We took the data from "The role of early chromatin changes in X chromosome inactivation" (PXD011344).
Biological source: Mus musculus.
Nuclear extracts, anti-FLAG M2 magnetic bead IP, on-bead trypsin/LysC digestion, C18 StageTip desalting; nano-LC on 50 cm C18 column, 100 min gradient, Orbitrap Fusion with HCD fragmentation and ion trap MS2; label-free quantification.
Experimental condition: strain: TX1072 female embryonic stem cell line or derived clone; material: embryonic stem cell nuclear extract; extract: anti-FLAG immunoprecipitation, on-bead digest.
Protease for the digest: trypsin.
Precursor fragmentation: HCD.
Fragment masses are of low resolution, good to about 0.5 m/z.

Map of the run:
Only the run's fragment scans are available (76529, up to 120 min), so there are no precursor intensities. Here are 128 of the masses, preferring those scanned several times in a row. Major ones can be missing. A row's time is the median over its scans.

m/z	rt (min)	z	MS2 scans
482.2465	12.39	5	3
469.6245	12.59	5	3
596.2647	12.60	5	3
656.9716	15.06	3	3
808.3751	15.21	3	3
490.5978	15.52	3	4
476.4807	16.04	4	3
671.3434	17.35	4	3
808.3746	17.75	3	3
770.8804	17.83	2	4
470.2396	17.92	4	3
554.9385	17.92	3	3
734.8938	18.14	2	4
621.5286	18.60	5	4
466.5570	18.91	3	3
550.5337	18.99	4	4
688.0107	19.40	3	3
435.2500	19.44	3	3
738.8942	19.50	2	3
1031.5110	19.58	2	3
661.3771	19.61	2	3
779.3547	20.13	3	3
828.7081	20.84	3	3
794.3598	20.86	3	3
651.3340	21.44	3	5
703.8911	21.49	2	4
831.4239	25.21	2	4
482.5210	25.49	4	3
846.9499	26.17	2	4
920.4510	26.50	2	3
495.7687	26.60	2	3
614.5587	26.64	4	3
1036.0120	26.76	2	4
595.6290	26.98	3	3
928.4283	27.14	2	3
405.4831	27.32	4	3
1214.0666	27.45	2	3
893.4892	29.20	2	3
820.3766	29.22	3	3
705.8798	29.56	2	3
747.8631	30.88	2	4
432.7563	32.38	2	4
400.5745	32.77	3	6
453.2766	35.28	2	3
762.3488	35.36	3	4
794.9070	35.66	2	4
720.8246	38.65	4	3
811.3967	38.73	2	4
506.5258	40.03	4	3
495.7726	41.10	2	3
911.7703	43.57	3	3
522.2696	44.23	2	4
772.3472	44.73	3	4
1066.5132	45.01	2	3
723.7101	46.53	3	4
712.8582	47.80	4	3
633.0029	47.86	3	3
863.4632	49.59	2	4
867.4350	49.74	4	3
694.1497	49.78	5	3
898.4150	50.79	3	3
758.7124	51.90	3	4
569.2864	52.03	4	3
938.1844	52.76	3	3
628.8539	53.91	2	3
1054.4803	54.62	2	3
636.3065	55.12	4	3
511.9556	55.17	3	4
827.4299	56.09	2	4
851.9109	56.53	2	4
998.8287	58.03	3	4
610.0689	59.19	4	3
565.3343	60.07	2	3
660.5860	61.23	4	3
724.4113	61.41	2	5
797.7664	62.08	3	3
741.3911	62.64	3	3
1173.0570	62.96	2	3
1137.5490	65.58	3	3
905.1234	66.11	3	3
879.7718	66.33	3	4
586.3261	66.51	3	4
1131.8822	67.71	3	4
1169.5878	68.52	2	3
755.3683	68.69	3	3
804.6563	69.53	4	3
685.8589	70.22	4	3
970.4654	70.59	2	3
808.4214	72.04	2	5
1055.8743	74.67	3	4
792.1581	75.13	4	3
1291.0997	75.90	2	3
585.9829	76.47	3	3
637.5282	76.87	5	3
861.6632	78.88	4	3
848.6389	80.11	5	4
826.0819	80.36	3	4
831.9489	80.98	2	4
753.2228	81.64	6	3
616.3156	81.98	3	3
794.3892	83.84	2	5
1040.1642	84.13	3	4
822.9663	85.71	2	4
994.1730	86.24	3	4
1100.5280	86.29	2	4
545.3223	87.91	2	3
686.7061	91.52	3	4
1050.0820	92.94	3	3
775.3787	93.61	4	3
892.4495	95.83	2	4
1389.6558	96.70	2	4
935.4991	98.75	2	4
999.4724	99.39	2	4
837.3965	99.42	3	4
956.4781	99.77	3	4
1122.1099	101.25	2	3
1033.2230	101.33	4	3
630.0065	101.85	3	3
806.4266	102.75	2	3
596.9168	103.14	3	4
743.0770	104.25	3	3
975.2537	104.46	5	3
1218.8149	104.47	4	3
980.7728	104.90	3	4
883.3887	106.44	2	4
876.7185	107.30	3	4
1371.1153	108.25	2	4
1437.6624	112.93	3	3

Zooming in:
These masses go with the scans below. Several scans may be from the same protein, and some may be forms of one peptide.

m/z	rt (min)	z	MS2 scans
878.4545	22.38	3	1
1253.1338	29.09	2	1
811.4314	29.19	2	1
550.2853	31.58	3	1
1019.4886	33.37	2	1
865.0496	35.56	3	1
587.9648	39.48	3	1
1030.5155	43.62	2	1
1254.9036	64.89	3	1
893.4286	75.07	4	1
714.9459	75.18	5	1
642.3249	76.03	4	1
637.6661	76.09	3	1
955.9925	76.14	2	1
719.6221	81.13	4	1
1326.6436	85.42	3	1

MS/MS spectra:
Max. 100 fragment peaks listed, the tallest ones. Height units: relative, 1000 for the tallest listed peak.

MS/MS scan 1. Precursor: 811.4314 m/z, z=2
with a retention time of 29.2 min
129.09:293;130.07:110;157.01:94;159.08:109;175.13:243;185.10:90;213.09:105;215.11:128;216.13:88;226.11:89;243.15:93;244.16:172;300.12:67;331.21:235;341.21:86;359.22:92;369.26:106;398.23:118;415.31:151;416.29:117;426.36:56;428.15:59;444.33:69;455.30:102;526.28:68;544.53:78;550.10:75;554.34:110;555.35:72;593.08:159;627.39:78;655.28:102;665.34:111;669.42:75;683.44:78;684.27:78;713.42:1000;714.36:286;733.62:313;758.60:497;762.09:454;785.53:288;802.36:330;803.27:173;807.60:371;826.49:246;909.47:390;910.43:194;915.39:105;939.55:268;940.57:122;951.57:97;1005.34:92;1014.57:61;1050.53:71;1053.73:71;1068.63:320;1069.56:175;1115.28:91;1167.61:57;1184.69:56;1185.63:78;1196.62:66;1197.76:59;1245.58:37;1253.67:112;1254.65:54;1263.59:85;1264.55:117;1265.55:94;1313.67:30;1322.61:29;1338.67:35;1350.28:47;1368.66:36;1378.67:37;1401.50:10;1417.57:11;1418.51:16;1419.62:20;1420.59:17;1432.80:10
Proposed sequence: VGPDGKELIPQESPR (prob. 99%)
Protein: Splicing factor ESS-2 homolog (Ess2, O70279)
Identified fragments:
175.13  y1+
359.22  y3+
713.42  y6+
826.49  y7+
939.55  y8+
1068.63  y9+
1196.62  y10+
1253.67  y11+
627.39  y11++
1368.66  y12+
733.62  y13++
762.09  y14++
369.26  b4+
426.36  b5+
554.34  b6+
683.44  b7+
909.47  b9+
455.30  b9++
1263.59  b12+
1050.53  y9-H2O+
665.34  b7-H2O+
1245.58  b12-H2O+
129.09  a2+
226.11  a3+
398.23  a5+
341.21  a4+ or y3-H2O+
802.36  precursor-H2O++
714.36  y6+ isotope
910.43  b9+ isotope
940.57  y8+ isotope
1069.56  y9+ isotope
1197.76  y10+ isotope
1254.65  y11+ isotope

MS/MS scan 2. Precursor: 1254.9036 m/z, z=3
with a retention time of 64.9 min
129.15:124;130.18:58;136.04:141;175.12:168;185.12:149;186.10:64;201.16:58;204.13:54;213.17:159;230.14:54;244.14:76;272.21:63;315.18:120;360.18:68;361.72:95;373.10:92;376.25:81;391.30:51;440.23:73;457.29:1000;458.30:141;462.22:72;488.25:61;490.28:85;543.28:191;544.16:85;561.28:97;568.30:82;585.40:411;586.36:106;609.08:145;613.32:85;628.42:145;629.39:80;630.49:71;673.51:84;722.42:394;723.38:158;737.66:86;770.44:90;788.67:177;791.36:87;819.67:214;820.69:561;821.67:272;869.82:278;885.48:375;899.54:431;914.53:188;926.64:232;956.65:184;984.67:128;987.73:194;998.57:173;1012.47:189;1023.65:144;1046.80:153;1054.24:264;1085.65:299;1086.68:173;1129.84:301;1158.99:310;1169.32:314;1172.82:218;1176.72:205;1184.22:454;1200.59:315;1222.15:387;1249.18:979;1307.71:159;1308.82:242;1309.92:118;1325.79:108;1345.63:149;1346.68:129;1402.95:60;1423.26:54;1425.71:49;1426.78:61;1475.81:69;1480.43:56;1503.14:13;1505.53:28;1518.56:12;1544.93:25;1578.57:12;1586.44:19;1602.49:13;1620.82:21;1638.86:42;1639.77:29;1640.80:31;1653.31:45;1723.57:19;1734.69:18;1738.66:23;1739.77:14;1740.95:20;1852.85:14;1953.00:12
Proposed sequence: VLYNANKNDDYDNEEILTYEEMSLYHQPANR picked at isotope +1 (prob. 50%); else VLYNANKNDDYDN(deam)EEILTYEEMSLYHQPANR (prob. 5%)
Protein: Protein PALS1 (Pals1, Q9JLB2), if the peptide is right
Identified fragments, taking the likeliest candidate:
175.12  y1+
360.18  y3+
457.29  y4+
585.40  y5+
722.42  y6+
361.72  y6++
885.48  y7+
998.57  y8+
1085.65  y9+
609.08  y10++
1345.63  y11+
673.51  y11++
819.67  y13++
926.64  y15++
1169.32  y19++
1423.26  y23++
1480.43  y24++
1129.84  y28+++
1184.22  y29+++
213.17  b2+
376.25  b3+
490.28  b4+
561.28  b5+
1425.71  b12+
770.44  b13++
1012.47  b17++
1653.31  b27++
1158.99  b29+++
272.21  y2-NH3+
440.23  y4-NH3+
568.30  y5-NH3+
1620.82  y13-NH3+
185.12  a2+
462.22  a4+
543.28  y9++ or b5-H2O+
899.54  b15++ or b8-H2O+
136.04  imm(Y)
458.30  y4+ isotope
586.36  y5+ isotope
723.38  y6+ isotope
1086.68  y9+ isotope
1346.68  y11+ isotope

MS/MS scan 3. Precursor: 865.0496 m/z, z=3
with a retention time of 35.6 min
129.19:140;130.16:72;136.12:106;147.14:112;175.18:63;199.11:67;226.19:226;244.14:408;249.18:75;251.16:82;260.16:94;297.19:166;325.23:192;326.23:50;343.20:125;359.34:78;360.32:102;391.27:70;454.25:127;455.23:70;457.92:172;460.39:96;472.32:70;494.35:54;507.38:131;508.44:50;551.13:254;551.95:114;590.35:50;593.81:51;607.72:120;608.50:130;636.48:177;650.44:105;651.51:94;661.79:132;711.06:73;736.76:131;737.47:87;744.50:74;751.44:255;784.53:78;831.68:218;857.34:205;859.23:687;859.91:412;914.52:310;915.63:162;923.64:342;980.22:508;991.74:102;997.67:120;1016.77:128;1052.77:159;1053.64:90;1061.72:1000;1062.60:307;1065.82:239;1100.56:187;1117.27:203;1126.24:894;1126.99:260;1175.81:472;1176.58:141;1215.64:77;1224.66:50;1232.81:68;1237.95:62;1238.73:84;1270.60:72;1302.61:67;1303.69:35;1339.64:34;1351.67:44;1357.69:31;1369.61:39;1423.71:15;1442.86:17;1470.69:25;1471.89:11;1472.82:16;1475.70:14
Proposed sequence: ENVEYIEREESDGEYDEFGRK (prob. 99%)
Protein: Zinc finger Ran-binding domain-containing protein 2 (Zranb2, Q9R020)
Identified fragments:
147.14  y1+
360.32  y3+
507.38  y4+
636.48  y5+
751.44  y6+
914.52  y7+
457.92  y7++
1100.56  y9+
1215.64  y10+
608.50  y10++
1302.61  y11+
923.64  y15++
980.22  y16++
1061.72  y17++
1126.24  y18++
1175.81  y19++
1232.81  y20++
244.14  b2+
343.20  b3+
472.32  b4+
129.19  y1-H2O+
1052.77  y17-H2O++
226.19  b2-H2O+
325.23  b3-H2O+
454.25  b4-H2O+
1475.70  b12-H2O+
1117.27  y18-H2O++ or b18++
136.12  imm(Y)
508.44  y4+ isotope
915.63  y7+ isotope
1303.69  y11+ isotope

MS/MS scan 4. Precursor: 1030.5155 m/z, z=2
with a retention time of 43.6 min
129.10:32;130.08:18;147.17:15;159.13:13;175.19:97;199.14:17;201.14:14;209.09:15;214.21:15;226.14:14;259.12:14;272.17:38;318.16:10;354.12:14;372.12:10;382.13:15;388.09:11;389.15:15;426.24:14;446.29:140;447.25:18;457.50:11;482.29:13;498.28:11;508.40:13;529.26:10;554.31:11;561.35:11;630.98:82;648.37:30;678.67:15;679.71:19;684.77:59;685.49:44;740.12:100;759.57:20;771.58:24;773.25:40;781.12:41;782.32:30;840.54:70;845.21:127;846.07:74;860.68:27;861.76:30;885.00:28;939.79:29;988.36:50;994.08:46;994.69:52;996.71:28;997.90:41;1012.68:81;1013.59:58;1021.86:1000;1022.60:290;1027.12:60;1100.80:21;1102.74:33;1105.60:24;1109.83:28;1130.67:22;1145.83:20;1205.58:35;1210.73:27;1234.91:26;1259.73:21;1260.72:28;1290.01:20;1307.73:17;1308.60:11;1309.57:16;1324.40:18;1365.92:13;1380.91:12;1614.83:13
Proposed sequence: QLEEANDLLRTESDTAVR (prob. 90%)
Protein: Rho-associated protein kinase 1 (Rock1, P70335)
Identified fragments:
175.19  y1+
446.29  y4+
648.37  y6+
1260.72  y11+
630.98  y11++
781.12  y14++
845.21  y15++
685.49  b6+
759.57  y7-H2O+
1130.67  y10-NH3+
1021.86  precursor-H2O++
447.25  y4+ isotope

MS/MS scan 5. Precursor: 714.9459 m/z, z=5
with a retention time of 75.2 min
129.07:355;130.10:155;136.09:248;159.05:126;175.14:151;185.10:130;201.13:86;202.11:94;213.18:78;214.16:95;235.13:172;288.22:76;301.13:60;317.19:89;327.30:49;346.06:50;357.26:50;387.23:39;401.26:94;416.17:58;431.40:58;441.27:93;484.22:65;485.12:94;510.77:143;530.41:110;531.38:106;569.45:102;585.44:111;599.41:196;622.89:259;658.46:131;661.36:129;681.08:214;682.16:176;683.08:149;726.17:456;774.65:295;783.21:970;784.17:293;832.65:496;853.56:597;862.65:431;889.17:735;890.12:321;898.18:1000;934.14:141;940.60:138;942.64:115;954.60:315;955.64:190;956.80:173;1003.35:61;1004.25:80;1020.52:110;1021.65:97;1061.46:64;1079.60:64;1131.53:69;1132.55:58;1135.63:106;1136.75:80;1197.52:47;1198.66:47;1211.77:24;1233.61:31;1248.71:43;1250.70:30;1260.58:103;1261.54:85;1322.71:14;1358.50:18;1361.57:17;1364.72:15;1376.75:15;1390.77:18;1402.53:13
Proposed sequence: TREMEQNNGHYFDTAIVNSDLDKAYQELLR (prob. 99%)
Protein: Protein PALS1 (Pals1, Q9JLB2)
Identified fragments:
175.14  y1+
288.22  y2+
401.26  y3+
201.13  y3++
530.41  y4+
658.46  y5+
1020.52  y8+
510.77  y8++
1135.63  y9+
1248.71  y10+
726.17  y12++
783.21  y13++
832.65  y14++
889.17  y15++
387.23  b3+
1003.35  b8+
1197.52  b10+
599.41  b10++
681.08  b11++
862.65  b14++
898.18  b15++
954.60  b16++
1004.25  b17++
1061.46  b18++
136.09  imm(Y)
1136.75  y9+ isotope

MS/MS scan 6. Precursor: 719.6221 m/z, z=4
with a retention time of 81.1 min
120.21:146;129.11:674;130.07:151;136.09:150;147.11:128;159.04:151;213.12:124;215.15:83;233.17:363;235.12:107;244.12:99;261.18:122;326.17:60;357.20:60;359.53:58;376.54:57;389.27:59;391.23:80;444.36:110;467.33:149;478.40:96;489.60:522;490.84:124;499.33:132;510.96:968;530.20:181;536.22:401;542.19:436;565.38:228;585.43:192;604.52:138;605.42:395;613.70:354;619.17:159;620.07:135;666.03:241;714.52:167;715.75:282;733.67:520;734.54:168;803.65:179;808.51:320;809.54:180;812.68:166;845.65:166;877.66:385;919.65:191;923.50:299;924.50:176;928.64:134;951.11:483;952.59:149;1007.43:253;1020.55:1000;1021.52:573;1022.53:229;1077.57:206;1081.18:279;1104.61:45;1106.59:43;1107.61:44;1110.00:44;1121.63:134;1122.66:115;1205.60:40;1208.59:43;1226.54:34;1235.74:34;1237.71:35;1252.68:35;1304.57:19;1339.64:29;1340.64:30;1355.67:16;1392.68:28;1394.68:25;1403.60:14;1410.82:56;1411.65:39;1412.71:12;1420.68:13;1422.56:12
Proposed sequence: FLKPVELRLPHC(diox)ASMTPDGWSFALK (prob. 85%)
Protein: Zona occludens protein 1 (Tjp1, B9EHJ3)
Identified fragments:
147.11  y1+
478.40  y4+
565.38  y5+
376.54  y6++
808.51  y7+
923.50  y8+
1020.55  y9+
510.96  y9++
1121.63  y10+
1252.68  y11+
1339.64  y12+
1410.82  y13+
261.18  b2+
389.27  b3+
585.43  b5+
714.52  b6+
666.03  b11++
733.67  b12++
489.60  b12+++
812.68  b14++
542.19  b14+++
928.64  b16++
129.11  y1-H2O+
1104.61  y10-NH3+
1392.68  y13-H2O+
803.65  b14-H2O++
919.65  b16-H2O++
233.17  a2+
244.12  b2-NH3+ or b4++
120.21  imm(F)
159.04  imm(W)
924.50  y8+ isotope
1021.52  y9+ isotope
1122.66  y10+ isotope
1340.64  y12+ isotope
1411.65  y13+ isotope

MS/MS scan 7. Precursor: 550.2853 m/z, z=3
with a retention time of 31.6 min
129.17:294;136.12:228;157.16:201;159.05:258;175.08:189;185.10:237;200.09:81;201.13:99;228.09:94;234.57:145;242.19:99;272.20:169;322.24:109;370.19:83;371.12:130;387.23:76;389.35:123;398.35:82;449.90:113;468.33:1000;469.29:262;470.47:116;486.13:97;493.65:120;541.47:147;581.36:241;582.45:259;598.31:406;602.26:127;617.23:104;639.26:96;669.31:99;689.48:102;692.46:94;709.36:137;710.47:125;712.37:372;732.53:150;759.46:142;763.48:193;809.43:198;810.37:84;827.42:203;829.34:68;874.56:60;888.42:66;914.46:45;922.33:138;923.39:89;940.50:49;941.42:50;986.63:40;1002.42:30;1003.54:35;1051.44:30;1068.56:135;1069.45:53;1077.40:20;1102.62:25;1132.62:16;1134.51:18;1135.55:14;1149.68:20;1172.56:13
Proposed sequence: NENSHSASIQLPVPR (prob. 99%)
Protein: Treslin (Ticrr, Q8BQ33)
Identified fragments:
175.08  y1+
272.20  y2+
468.33  y4+
581.36  y5+
709.36  y6+
669.31  b6+
827.42  b8+
940.50  b9+
1068.56  b10+
689.48  b13++
157.16  y1-H2O+
692.46  y6-NH3+
1051.44  b10-NH3+
371.12  y3+ or b7++
582.45  b11-H2O++ or b5+
469.29  y4+ isotope
1069.45  b10+ isotope

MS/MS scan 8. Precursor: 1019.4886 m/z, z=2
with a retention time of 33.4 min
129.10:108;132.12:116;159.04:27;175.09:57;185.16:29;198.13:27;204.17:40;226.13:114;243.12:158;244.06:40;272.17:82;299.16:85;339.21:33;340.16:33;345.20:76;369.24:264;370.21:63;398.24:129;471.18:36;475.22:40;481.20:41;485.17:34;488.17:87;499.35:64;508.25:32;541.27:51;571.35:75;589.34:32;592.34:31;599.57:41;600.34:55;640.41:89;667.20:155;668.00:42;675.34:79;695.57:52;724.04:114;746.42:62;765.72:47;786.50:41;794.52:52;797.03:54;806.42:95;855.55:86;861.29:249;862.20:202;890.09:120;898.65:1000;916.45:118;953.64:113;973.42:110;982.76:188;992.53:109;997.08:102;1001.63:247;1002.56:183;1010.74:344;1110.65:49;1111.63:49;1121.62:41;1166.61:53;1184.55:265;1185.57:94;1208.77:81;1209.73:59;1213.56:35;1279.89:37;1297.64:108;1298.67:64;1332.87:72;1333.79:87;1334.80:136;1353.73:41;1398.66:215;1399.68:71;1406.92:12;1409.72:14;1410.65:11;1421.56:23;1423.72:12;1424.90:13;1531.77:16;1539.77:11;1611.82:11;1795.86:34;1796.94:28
Proposed sequence: NQPSNVTLSSGFMAERDGK (prob. 99%)
Protein: Processing of 1, ribonuclease P/MRP family, (S. cerevisiae) (Pop1, Q8K205)
Identified fragments:
204.17  y2+
475.22  y4+
675.34  y6+
806.42  y7+
1184.55  y11+
1297.64  y12+
1398.66  y13+
1611.82  y15+
1795.86  y17+
898.65  y17++
243.12  b2+
340.16  b3+
541.27  b5+
640.41  b6+
129.10  y1-H2O+
992.53  y9-H2O+
1166.61  y11-H2O+
226.13  b2-NH3+
953.64  y18-H2O++ or y8+
1010.74  precursor-H2O++
1185.57  y11+ isotope
1298.67  y12+ isotope
1399.68  y13+ isotope
1796.94  y17+ isotope

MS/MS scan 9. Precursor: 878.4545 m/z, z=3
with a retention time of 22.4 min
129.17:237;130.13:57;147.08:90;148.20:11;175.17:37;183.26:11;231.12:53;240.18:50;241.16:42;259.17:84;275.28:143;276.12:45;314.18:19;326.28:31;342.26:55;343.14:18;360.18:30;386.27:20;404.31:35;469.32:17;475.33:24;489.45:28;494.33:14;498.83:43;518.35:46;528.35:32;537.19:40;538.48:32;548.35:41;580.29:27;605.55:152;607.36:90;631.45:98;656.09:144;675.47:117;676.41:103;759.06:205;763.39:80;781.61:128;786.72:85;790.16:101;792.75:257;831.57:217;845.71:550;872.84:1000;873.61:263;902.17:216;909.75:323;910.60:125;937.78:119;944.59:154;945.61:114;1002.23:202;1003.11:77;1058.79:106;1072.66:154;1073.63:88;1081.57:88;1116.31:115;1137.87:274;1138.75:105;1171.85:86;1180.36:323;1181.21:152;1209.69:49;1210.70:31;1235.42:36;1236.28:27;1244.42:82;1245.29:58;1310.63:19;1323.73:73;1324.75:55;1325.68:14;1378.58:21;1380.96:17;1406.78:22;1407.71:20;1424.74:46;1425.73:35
Proposed sequence: EETPGQRPVVTETHQLAELNEKK (prob. 99%)
Protein: Serine/arginine repetitive matrix protein 2 (Srrm2, Q8BTI8)
Identified fragments:
147.08  y1+
275.28  y2+
404.31  y3+
518.35  y4+
631.45  y5+
831.57  y7+
944.59  y8+
1072.66  y9+
1209.69  y10+
605.55  y10++
1310.63  y11+
656.09  y11++
1137.87  y20++
759.06  y20+++
792.75  y21+++
259.17  b2+
360.18  b3+
1323.73  b12+
1424.74  b13+
781.61  b14++
845.71  b15++
902.17  b16++
937.78  b17++
1002.23  b18++
1058.79  b19++
1180.36  b21++
1244.42  b22++
129.17  y1-H2O+
386.27  y3-H2O+
909.75  y16-H2O++
342.26  b3-H2O+
1406.78  b13-H2O+
1235.42  b22-H2O++
231.12  a2+
872.84  precursor-H2O+++
945.61  y8+ isotope
1073.63  y9+ isotope
1210.70  y10+ isotope
1324.75  b12+ isotope
1425.73  b13+ isotope

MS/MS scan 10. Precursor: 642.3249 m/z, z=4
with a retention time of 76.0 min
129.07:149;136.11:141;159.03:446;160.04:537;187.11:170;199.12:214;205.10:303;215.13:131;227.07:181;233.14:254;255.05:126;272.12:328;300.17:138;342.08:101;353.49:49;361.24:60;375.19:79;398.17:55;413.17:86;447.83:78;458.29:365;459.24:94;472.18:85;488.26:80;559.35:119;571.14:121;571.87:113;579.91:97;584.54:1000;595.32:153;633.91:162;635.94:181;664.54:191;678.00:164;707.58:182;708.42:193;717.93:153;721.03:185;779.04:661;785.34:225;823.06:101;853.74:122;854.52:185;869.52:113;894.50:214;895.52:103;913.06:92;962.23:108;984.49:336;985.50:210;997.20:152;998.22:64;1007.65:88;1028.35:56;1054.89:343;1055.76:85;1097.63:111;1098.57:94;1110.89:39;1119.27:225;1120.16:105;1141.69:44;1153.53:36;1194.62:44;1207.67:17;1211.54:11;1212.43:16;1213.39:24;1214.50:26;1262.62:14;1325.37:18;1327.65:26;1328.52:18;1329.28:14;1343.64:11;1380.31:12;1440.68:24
Proposed sequence: MTPEDASEDRQLWIWLHPTLK (prob. 99%)
Protein: Processing of 1, ribonuclease P/MRP family, (S. cerevisiae) (Pop1, Q8K205)
Identified fragments:
361.24  y3+
458.29  y4+
595.32  y5+
708.42  y6+
894.50  y7+
447.83  y7++
1007.65  y8+
717.93  y11++
853.74  y13++
997.20  y16++
1119.27  y18++
779.04  y19+++
233.14  b2+
129.07  y1-H2O+
215.13  b2-H2O+
205.10  a2+
1054.89  y17++ or b17++
159.03  imm(W)
895.52  y7+ isotope

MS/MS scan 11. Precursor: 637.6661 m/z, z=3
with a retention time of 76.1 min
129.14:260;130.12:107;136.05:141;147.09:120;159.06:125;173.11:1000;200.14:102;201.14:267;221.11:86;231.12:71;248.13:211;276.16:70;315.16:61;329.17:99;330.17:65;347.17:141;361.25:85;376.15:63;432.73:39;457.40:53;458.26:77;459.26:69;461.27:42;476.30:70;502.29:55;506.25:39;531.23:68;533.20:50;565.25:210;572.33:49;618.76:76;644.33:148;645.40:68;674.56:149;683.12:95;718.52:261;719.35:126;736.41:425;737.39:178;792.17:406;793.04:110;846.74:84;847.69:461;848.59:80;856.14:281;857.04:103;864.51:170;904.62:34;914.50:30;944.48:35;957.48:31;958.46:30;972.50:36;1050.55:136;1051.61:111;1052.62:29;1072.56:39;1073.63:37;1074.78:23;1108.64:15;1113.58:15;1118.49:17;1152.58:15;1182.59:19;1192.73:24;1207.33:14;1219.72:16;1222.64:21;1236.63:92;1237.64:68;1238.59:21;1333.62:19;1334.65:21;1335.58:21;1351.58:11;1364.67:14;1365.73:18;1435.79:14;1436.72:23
Proposed sequence: SLQFAQWWKPYDITK (prob. 99%)
Protein: CWF19-like protein 2 (Cwf19l2, Q8BG79)
Identified fragments:
147.09  y1+
248.13  y2+
361.25  y3+
736.41  y6+
864.51  y7+
432.73  y7++
1050.55  y8+
1236.63  y9+
618.76  y9++
1364.67  y10+
683.12  y10++
792.17  y12++
856.14  y13++
201.14  b2+
329.17  b3+
129.14  y1-H2O+
231.12  y2-NH3+
173.11  a2+
718.52  y11++ or b11++
136.05  imm(Y)
159.06  imm(W)
737.39  y6+ isotope
1051.61  y8+ isotope
1237.64  y9+ isotope

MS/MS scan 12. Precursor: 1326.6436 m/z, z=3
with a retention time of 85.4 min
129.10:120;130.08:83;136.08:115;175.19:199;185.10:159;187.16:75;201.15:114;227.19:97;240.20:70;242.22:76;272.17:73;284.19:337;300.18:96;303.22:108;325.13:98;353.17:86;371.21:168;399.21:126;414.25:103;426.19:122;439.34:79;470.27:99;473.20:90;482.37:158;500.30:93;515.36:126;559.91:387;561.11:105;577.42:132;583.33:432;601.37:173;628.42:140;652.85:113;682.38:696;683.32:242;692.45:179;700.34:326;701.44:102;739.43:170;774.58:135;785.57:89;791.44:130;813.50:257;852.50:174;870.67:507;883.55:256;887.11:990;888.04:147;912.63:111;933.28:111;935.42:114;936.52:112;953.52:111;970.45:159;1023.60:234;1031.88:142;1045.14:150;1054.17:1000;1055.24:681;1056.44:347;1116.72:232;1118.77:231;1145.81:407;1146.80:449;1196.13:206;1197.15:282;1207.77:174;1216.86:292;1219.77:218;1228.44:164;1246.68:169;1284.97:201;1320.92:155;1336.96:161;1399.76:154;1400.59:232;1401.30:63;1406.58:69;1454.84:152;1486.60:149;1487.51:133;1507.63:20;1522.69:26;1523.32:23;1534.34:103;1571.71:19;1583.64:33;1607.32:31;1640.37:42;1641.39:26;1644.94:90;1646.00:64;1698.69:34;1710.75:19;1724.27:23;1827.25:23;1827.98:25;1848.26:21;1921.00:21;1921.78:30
Proposed sequence: (ac)-AAVSETVLVSAPQDHDAQAASDPQATAADSPLEDFRVR (prob. 99%)
Protein: Kinetochore-associated protein NSL1 homolog (Nsl1, Q8K305)
Identified fragments:
175.19  y1+
577.42  y4+
692.45  y5+
1118.77  y9+
559.91  y9++
652.85  y11++
887.11  y16++
1023.60  y19++
1284.97  y24++
1406.58  y26++
1454.84  y27++
970.45  y27+++
1583.64  y30++
1848.26  y35++
185.10  b2+
284.19  b3+
371.21  b4+
500.30  b5+
601.37  b6+
700.34  b7+
813.50  b8+
912.63  b9+
1522.69  b31++
353.17  b4-H2O+
482.37  b5-H2O+
583.33  b6-H2O+
682.38  b7-H2O+
1644.94  b16-H2O+
774.58  b15++ or y14++
1320.92  precursor-H2O+++
683.32  b7-H2O+ isotope
701.44  b7+ isotope
1646.00  b16-H2O+ isotope

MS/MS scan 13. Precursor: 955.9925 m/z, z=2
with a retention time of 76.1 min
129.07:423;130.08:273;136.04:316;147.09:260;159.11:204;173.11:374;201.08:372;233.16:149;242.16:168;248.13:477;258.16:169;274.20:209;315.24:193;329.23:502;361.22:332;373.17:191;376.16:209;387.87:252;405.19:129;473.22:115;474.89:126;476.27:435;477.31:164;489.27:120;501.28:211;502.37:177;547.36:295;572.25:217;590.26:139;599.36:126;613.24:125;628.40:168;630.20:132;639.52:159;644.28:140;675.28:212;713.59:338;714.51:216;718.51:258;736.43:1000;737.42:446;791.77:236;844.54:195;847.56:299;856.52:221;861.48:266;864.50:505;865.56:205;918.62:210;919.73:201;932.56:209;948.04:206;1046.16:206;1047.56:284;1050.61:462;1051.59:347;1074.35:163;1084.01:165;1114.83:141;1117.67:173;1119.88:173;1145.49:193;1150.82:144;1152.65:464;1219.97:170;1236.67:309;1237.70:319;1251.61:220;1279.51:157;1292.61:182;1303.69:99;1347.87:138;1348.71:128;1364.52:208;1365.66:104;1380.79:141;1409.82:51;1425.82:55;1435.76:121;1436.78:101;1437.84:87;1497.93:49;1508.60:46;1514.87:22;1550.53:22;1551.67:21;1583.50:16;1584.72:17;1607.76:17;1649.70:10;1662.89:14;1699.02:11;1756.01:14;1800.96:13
Same neutral mass as scan 11, at another charge and at about the same time. Recurring here: that scan's b3+, y1+, y2+, y3+, y6+, y7+, y8+ and y9+.
Proposed sequence: SLQFAQWWKPYDITK (prob. 99%)
Protein: CWF19-like protein 2 (Cwf19l2, Q8BG79)
Identified fragments:
147.09  y1+
248.13  y2+
361.22  y3+
736.43  y6+
864.50  y7+
1050.61  y8+
1236.67  y9+
201.08  b2+
329.23  b3+
547.36  b5+
675.28  b6+
861.48  b7+
1047.56  b8+
129.07  y1-H2O+
173.11  a2+
476.27  y4+ or b4+
718.51  y11++ or b11++
1435.76  y11+ or b11+
136.04  imm(Y)
159.11  imm(W)
737.42  y6+ isotope
865.56  y7+ isotope
1051.59  y8+ isotope

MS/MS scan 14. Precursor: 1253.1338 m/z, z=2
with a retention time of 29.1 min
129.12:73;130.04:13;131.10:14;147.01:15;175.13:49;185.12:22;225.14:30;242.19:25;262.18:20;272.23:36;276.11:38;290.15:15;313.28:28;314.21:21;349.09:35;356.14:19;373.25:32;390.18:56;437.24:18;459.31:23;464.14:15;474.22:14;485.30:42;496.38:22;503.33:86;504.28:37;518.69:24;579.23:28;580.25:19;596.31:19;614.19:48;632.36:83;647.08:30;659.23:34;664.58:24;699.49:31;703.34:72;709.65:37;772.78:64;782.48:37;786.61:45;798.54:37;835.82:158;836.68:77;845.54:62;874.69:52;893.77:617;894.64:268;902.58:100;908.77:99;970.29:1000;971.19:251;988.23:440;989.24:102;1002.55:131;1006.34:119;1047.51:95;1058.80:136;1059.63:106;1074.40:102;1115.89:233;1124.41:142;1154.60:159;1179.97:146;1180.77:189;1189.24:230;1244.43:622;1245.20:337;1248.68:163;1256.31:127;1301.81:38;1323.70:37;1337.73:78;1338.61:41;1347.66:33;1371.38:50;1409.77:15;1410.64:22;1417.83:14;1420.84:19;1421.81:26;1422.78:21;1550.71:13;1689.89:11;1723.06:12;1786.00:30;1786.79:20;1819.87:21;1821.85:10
Against scan 9, the neutral mass is about 128.09 Da lighter. Shared peaks include scan 9's b12+ and b19++. Shifted by that mass: that scan's y3+ to 276.11 (y2+ here), y4+ to 390.18 (y3+ here), y5+ to 503.33 (y4+ here), y7+ to 703.34 (y6+ here).
Proposed sequence: EETPGQRPVVTETHQLAELNEK (prob. 90%)
Protein: Serine/arginine repetitive matrix protein 2 (Srrm2, Q8BTI8)
Identified fragments:
276.11  y2+
390.18  y3+
503.33  y4+
632.36  y5+
703.34  y6+
1124.41  y20++
1323.70  b12+
1058.80  b19++
129.12  y1-H2O+
373.25  y3-NH3+
485.30  y4-H2O+
496.38  b5-H2O+
1786.00  b16-NH3+
1244.43  precursor-H2O++
504.28  y4+ isotope

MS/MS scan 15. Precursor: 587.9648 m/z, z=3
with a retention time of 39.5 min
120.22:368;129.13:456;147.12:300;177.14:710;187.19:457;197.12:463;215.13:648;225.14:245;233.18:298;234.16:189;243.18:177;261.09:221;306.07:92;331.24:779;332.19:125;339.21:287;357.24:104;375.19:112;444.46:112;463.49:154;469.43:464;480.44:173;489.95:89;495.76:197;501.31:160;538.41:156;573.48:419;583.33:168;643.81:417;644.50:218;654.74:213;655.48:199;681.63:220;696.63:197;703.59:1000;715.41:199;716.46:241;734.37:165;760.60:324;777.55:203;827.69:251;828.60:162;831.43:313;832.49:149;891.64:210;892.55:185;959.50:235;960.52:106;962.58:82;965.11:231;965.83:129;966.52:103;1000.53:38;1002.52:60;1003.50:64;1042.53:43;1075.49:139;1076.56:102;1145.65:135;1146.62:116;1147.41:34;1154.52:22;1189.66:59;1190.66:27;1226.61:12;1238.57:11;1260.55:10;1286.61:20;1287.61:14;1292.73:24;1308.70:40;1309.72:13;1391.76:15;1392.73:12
Proposed sequence: ELNPYWKDGGTGLPSK (prob. 99%)
Protein: CWF19-like protein 2 (Cwf19l2, Q8BG79)
Identified fragments:
147.12  y1+
234.16  y2+
331.24  y3+
501.31  y5+
831.43  y9+
959.50  y10+
480.44  y10++
1145.65  y11+
573.48  y11++
1308.70  y12+
654.74  y12++
703.59  y13++
469.43  y13+++
760.60  y14++
243.18  b2+
357.24  b3+
129.13  y1-H2O+
225.14  b2-H2O+
339.21  b3-H2O+
215.13  a2+
716.46  y8+ or b13++
832.49  y9+ isotope
960.52  y10+ isotope
1146.62  y11+ isotope
1309.72  y12+ isotope

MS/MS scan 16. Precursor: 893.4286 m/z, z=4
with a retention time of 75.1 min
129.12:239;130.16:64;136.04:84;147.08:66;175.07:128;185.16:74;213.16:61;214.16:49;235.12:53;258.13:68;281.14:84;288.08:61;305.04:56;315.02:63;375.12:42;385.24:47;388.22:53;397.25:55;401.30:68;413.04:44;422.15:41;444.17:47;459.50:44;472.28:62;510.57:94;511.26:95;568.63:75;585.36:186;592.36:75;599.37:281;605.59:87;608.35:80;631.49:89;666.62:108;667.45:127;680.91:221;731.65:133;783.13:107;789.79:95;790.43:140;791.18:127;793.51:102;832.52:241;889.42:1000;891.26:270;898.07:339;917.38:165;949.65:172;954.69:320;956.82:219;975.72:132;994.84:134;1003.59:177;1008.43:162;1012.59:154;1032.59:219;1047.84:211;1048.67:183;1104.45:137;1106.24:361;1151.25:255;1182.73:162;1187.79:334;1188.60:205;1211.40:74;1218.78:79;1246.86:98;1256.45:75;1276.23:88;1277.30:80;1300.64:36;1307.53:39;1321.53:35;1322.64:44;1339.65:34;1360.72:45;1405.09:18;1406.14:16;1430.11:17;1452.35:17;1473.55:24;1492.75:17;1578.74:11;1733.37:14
Same neutral mass as scan 5, at another charge and at about the same time. Recurring here: that scan's b11++, b15++, b16++, y1+, y2+, y3+, y13++ and y14++.
Proposed sequence: TREMEQNNGHYFDTAIVNSDLDKAYQELLR (prob. 99%)
Protein: Protein PALS1 (Pals1, Q9JLB2)
Identified fragments:
175.07  y1+
288.08  y2+
401.30  y3+
568.63  y9++
783.13  y13++
832.52  y14++
1032.59  y18++
1106.24  y19++
1187.79  y20++
1256.45  y21++
258.13  b2+
388.22  b6++
1360.72  b11+
680.91  b11++
898.07  b15++
954.69  b16++
1104.45  b19++
1218.78  b21++
1276.23  b22++
599.37  b10++ or b15+++
1003.59  y8-NH3+ or b8+
136.04  imm(Y)

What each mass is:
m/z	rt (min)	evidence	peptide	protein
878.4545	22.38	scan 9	EETPGQRPVVTETHQLAELNEKK	Srrm2
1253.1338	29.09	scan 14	EETPGQRPVVTETHQLAELNEK	Srrm2
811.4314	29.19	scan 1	VGPDGKELIPQESPR	Ess2
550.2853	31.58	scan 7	NENSHSASIQLPVPR	Ticrr
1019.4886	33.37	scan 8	NQPSNVTLSSGFMAERDGK	Pop1
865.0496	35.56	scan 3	ENVEYIEREESDGEYDEFGRK	Zranb2
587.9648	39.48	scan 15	ELNPYWKDGGTGLPSK	Cwf19l2
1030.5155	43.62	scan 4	QLEEANDLLRTESDTAVR	Rock1
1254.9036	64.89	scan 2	VLYNANKNDDYDNEEILTYEEMSLYHQPANR picked at isotope +1 (only a guess)	Pals1, if the peptide is right
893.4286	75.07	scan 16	TREMEQNNGHYFDTAIVNSDLDKAYQELLR	Pals1
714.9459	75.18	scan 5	TREMEQNNGHYFDTAIVNSDLDKAYQELLR	Pals1
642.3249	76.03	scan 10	MTPEDASEDRQLWIWLHPTLK	Pop1
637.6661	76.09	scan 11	SLQFAQWWKPYDITK	Cwf19l2
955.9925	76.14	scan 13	SLQFAQWWKPYDITK	Cwf19l2
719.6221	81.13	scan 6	FLKPVELRLPHC(diox)ASMTPDGWSFALK	Tjp1
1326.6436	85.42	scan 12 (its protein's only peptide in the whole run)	(ac)-AAVSETVLVSAPQDHDAQAASDPQATAADSPLEDFRVR	Nsl1 (rests on one peptide)

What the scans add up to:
- Scans 8 and 10: 2 peptides of Processing of 1, ribonuclease P/MRP family, (S. cerevisiae) (Pop1, Q8K205). These scans cover residues 15-33 and 316-336 of its 1045 residues.
- Scans 9 and 14: 2 peptides of Serine/arginine repetitive matrix protein 2 (Srrm2, Q8BTI8). These scans cover residues 109-131 of its 2703 residues.
- Scans 11, 13 and 15: 2 peptides of CWF19-like protein 2 (Cwf19l2, Q8BG79). These scans cover residues 194-209 and 869-883 of its 887 residues.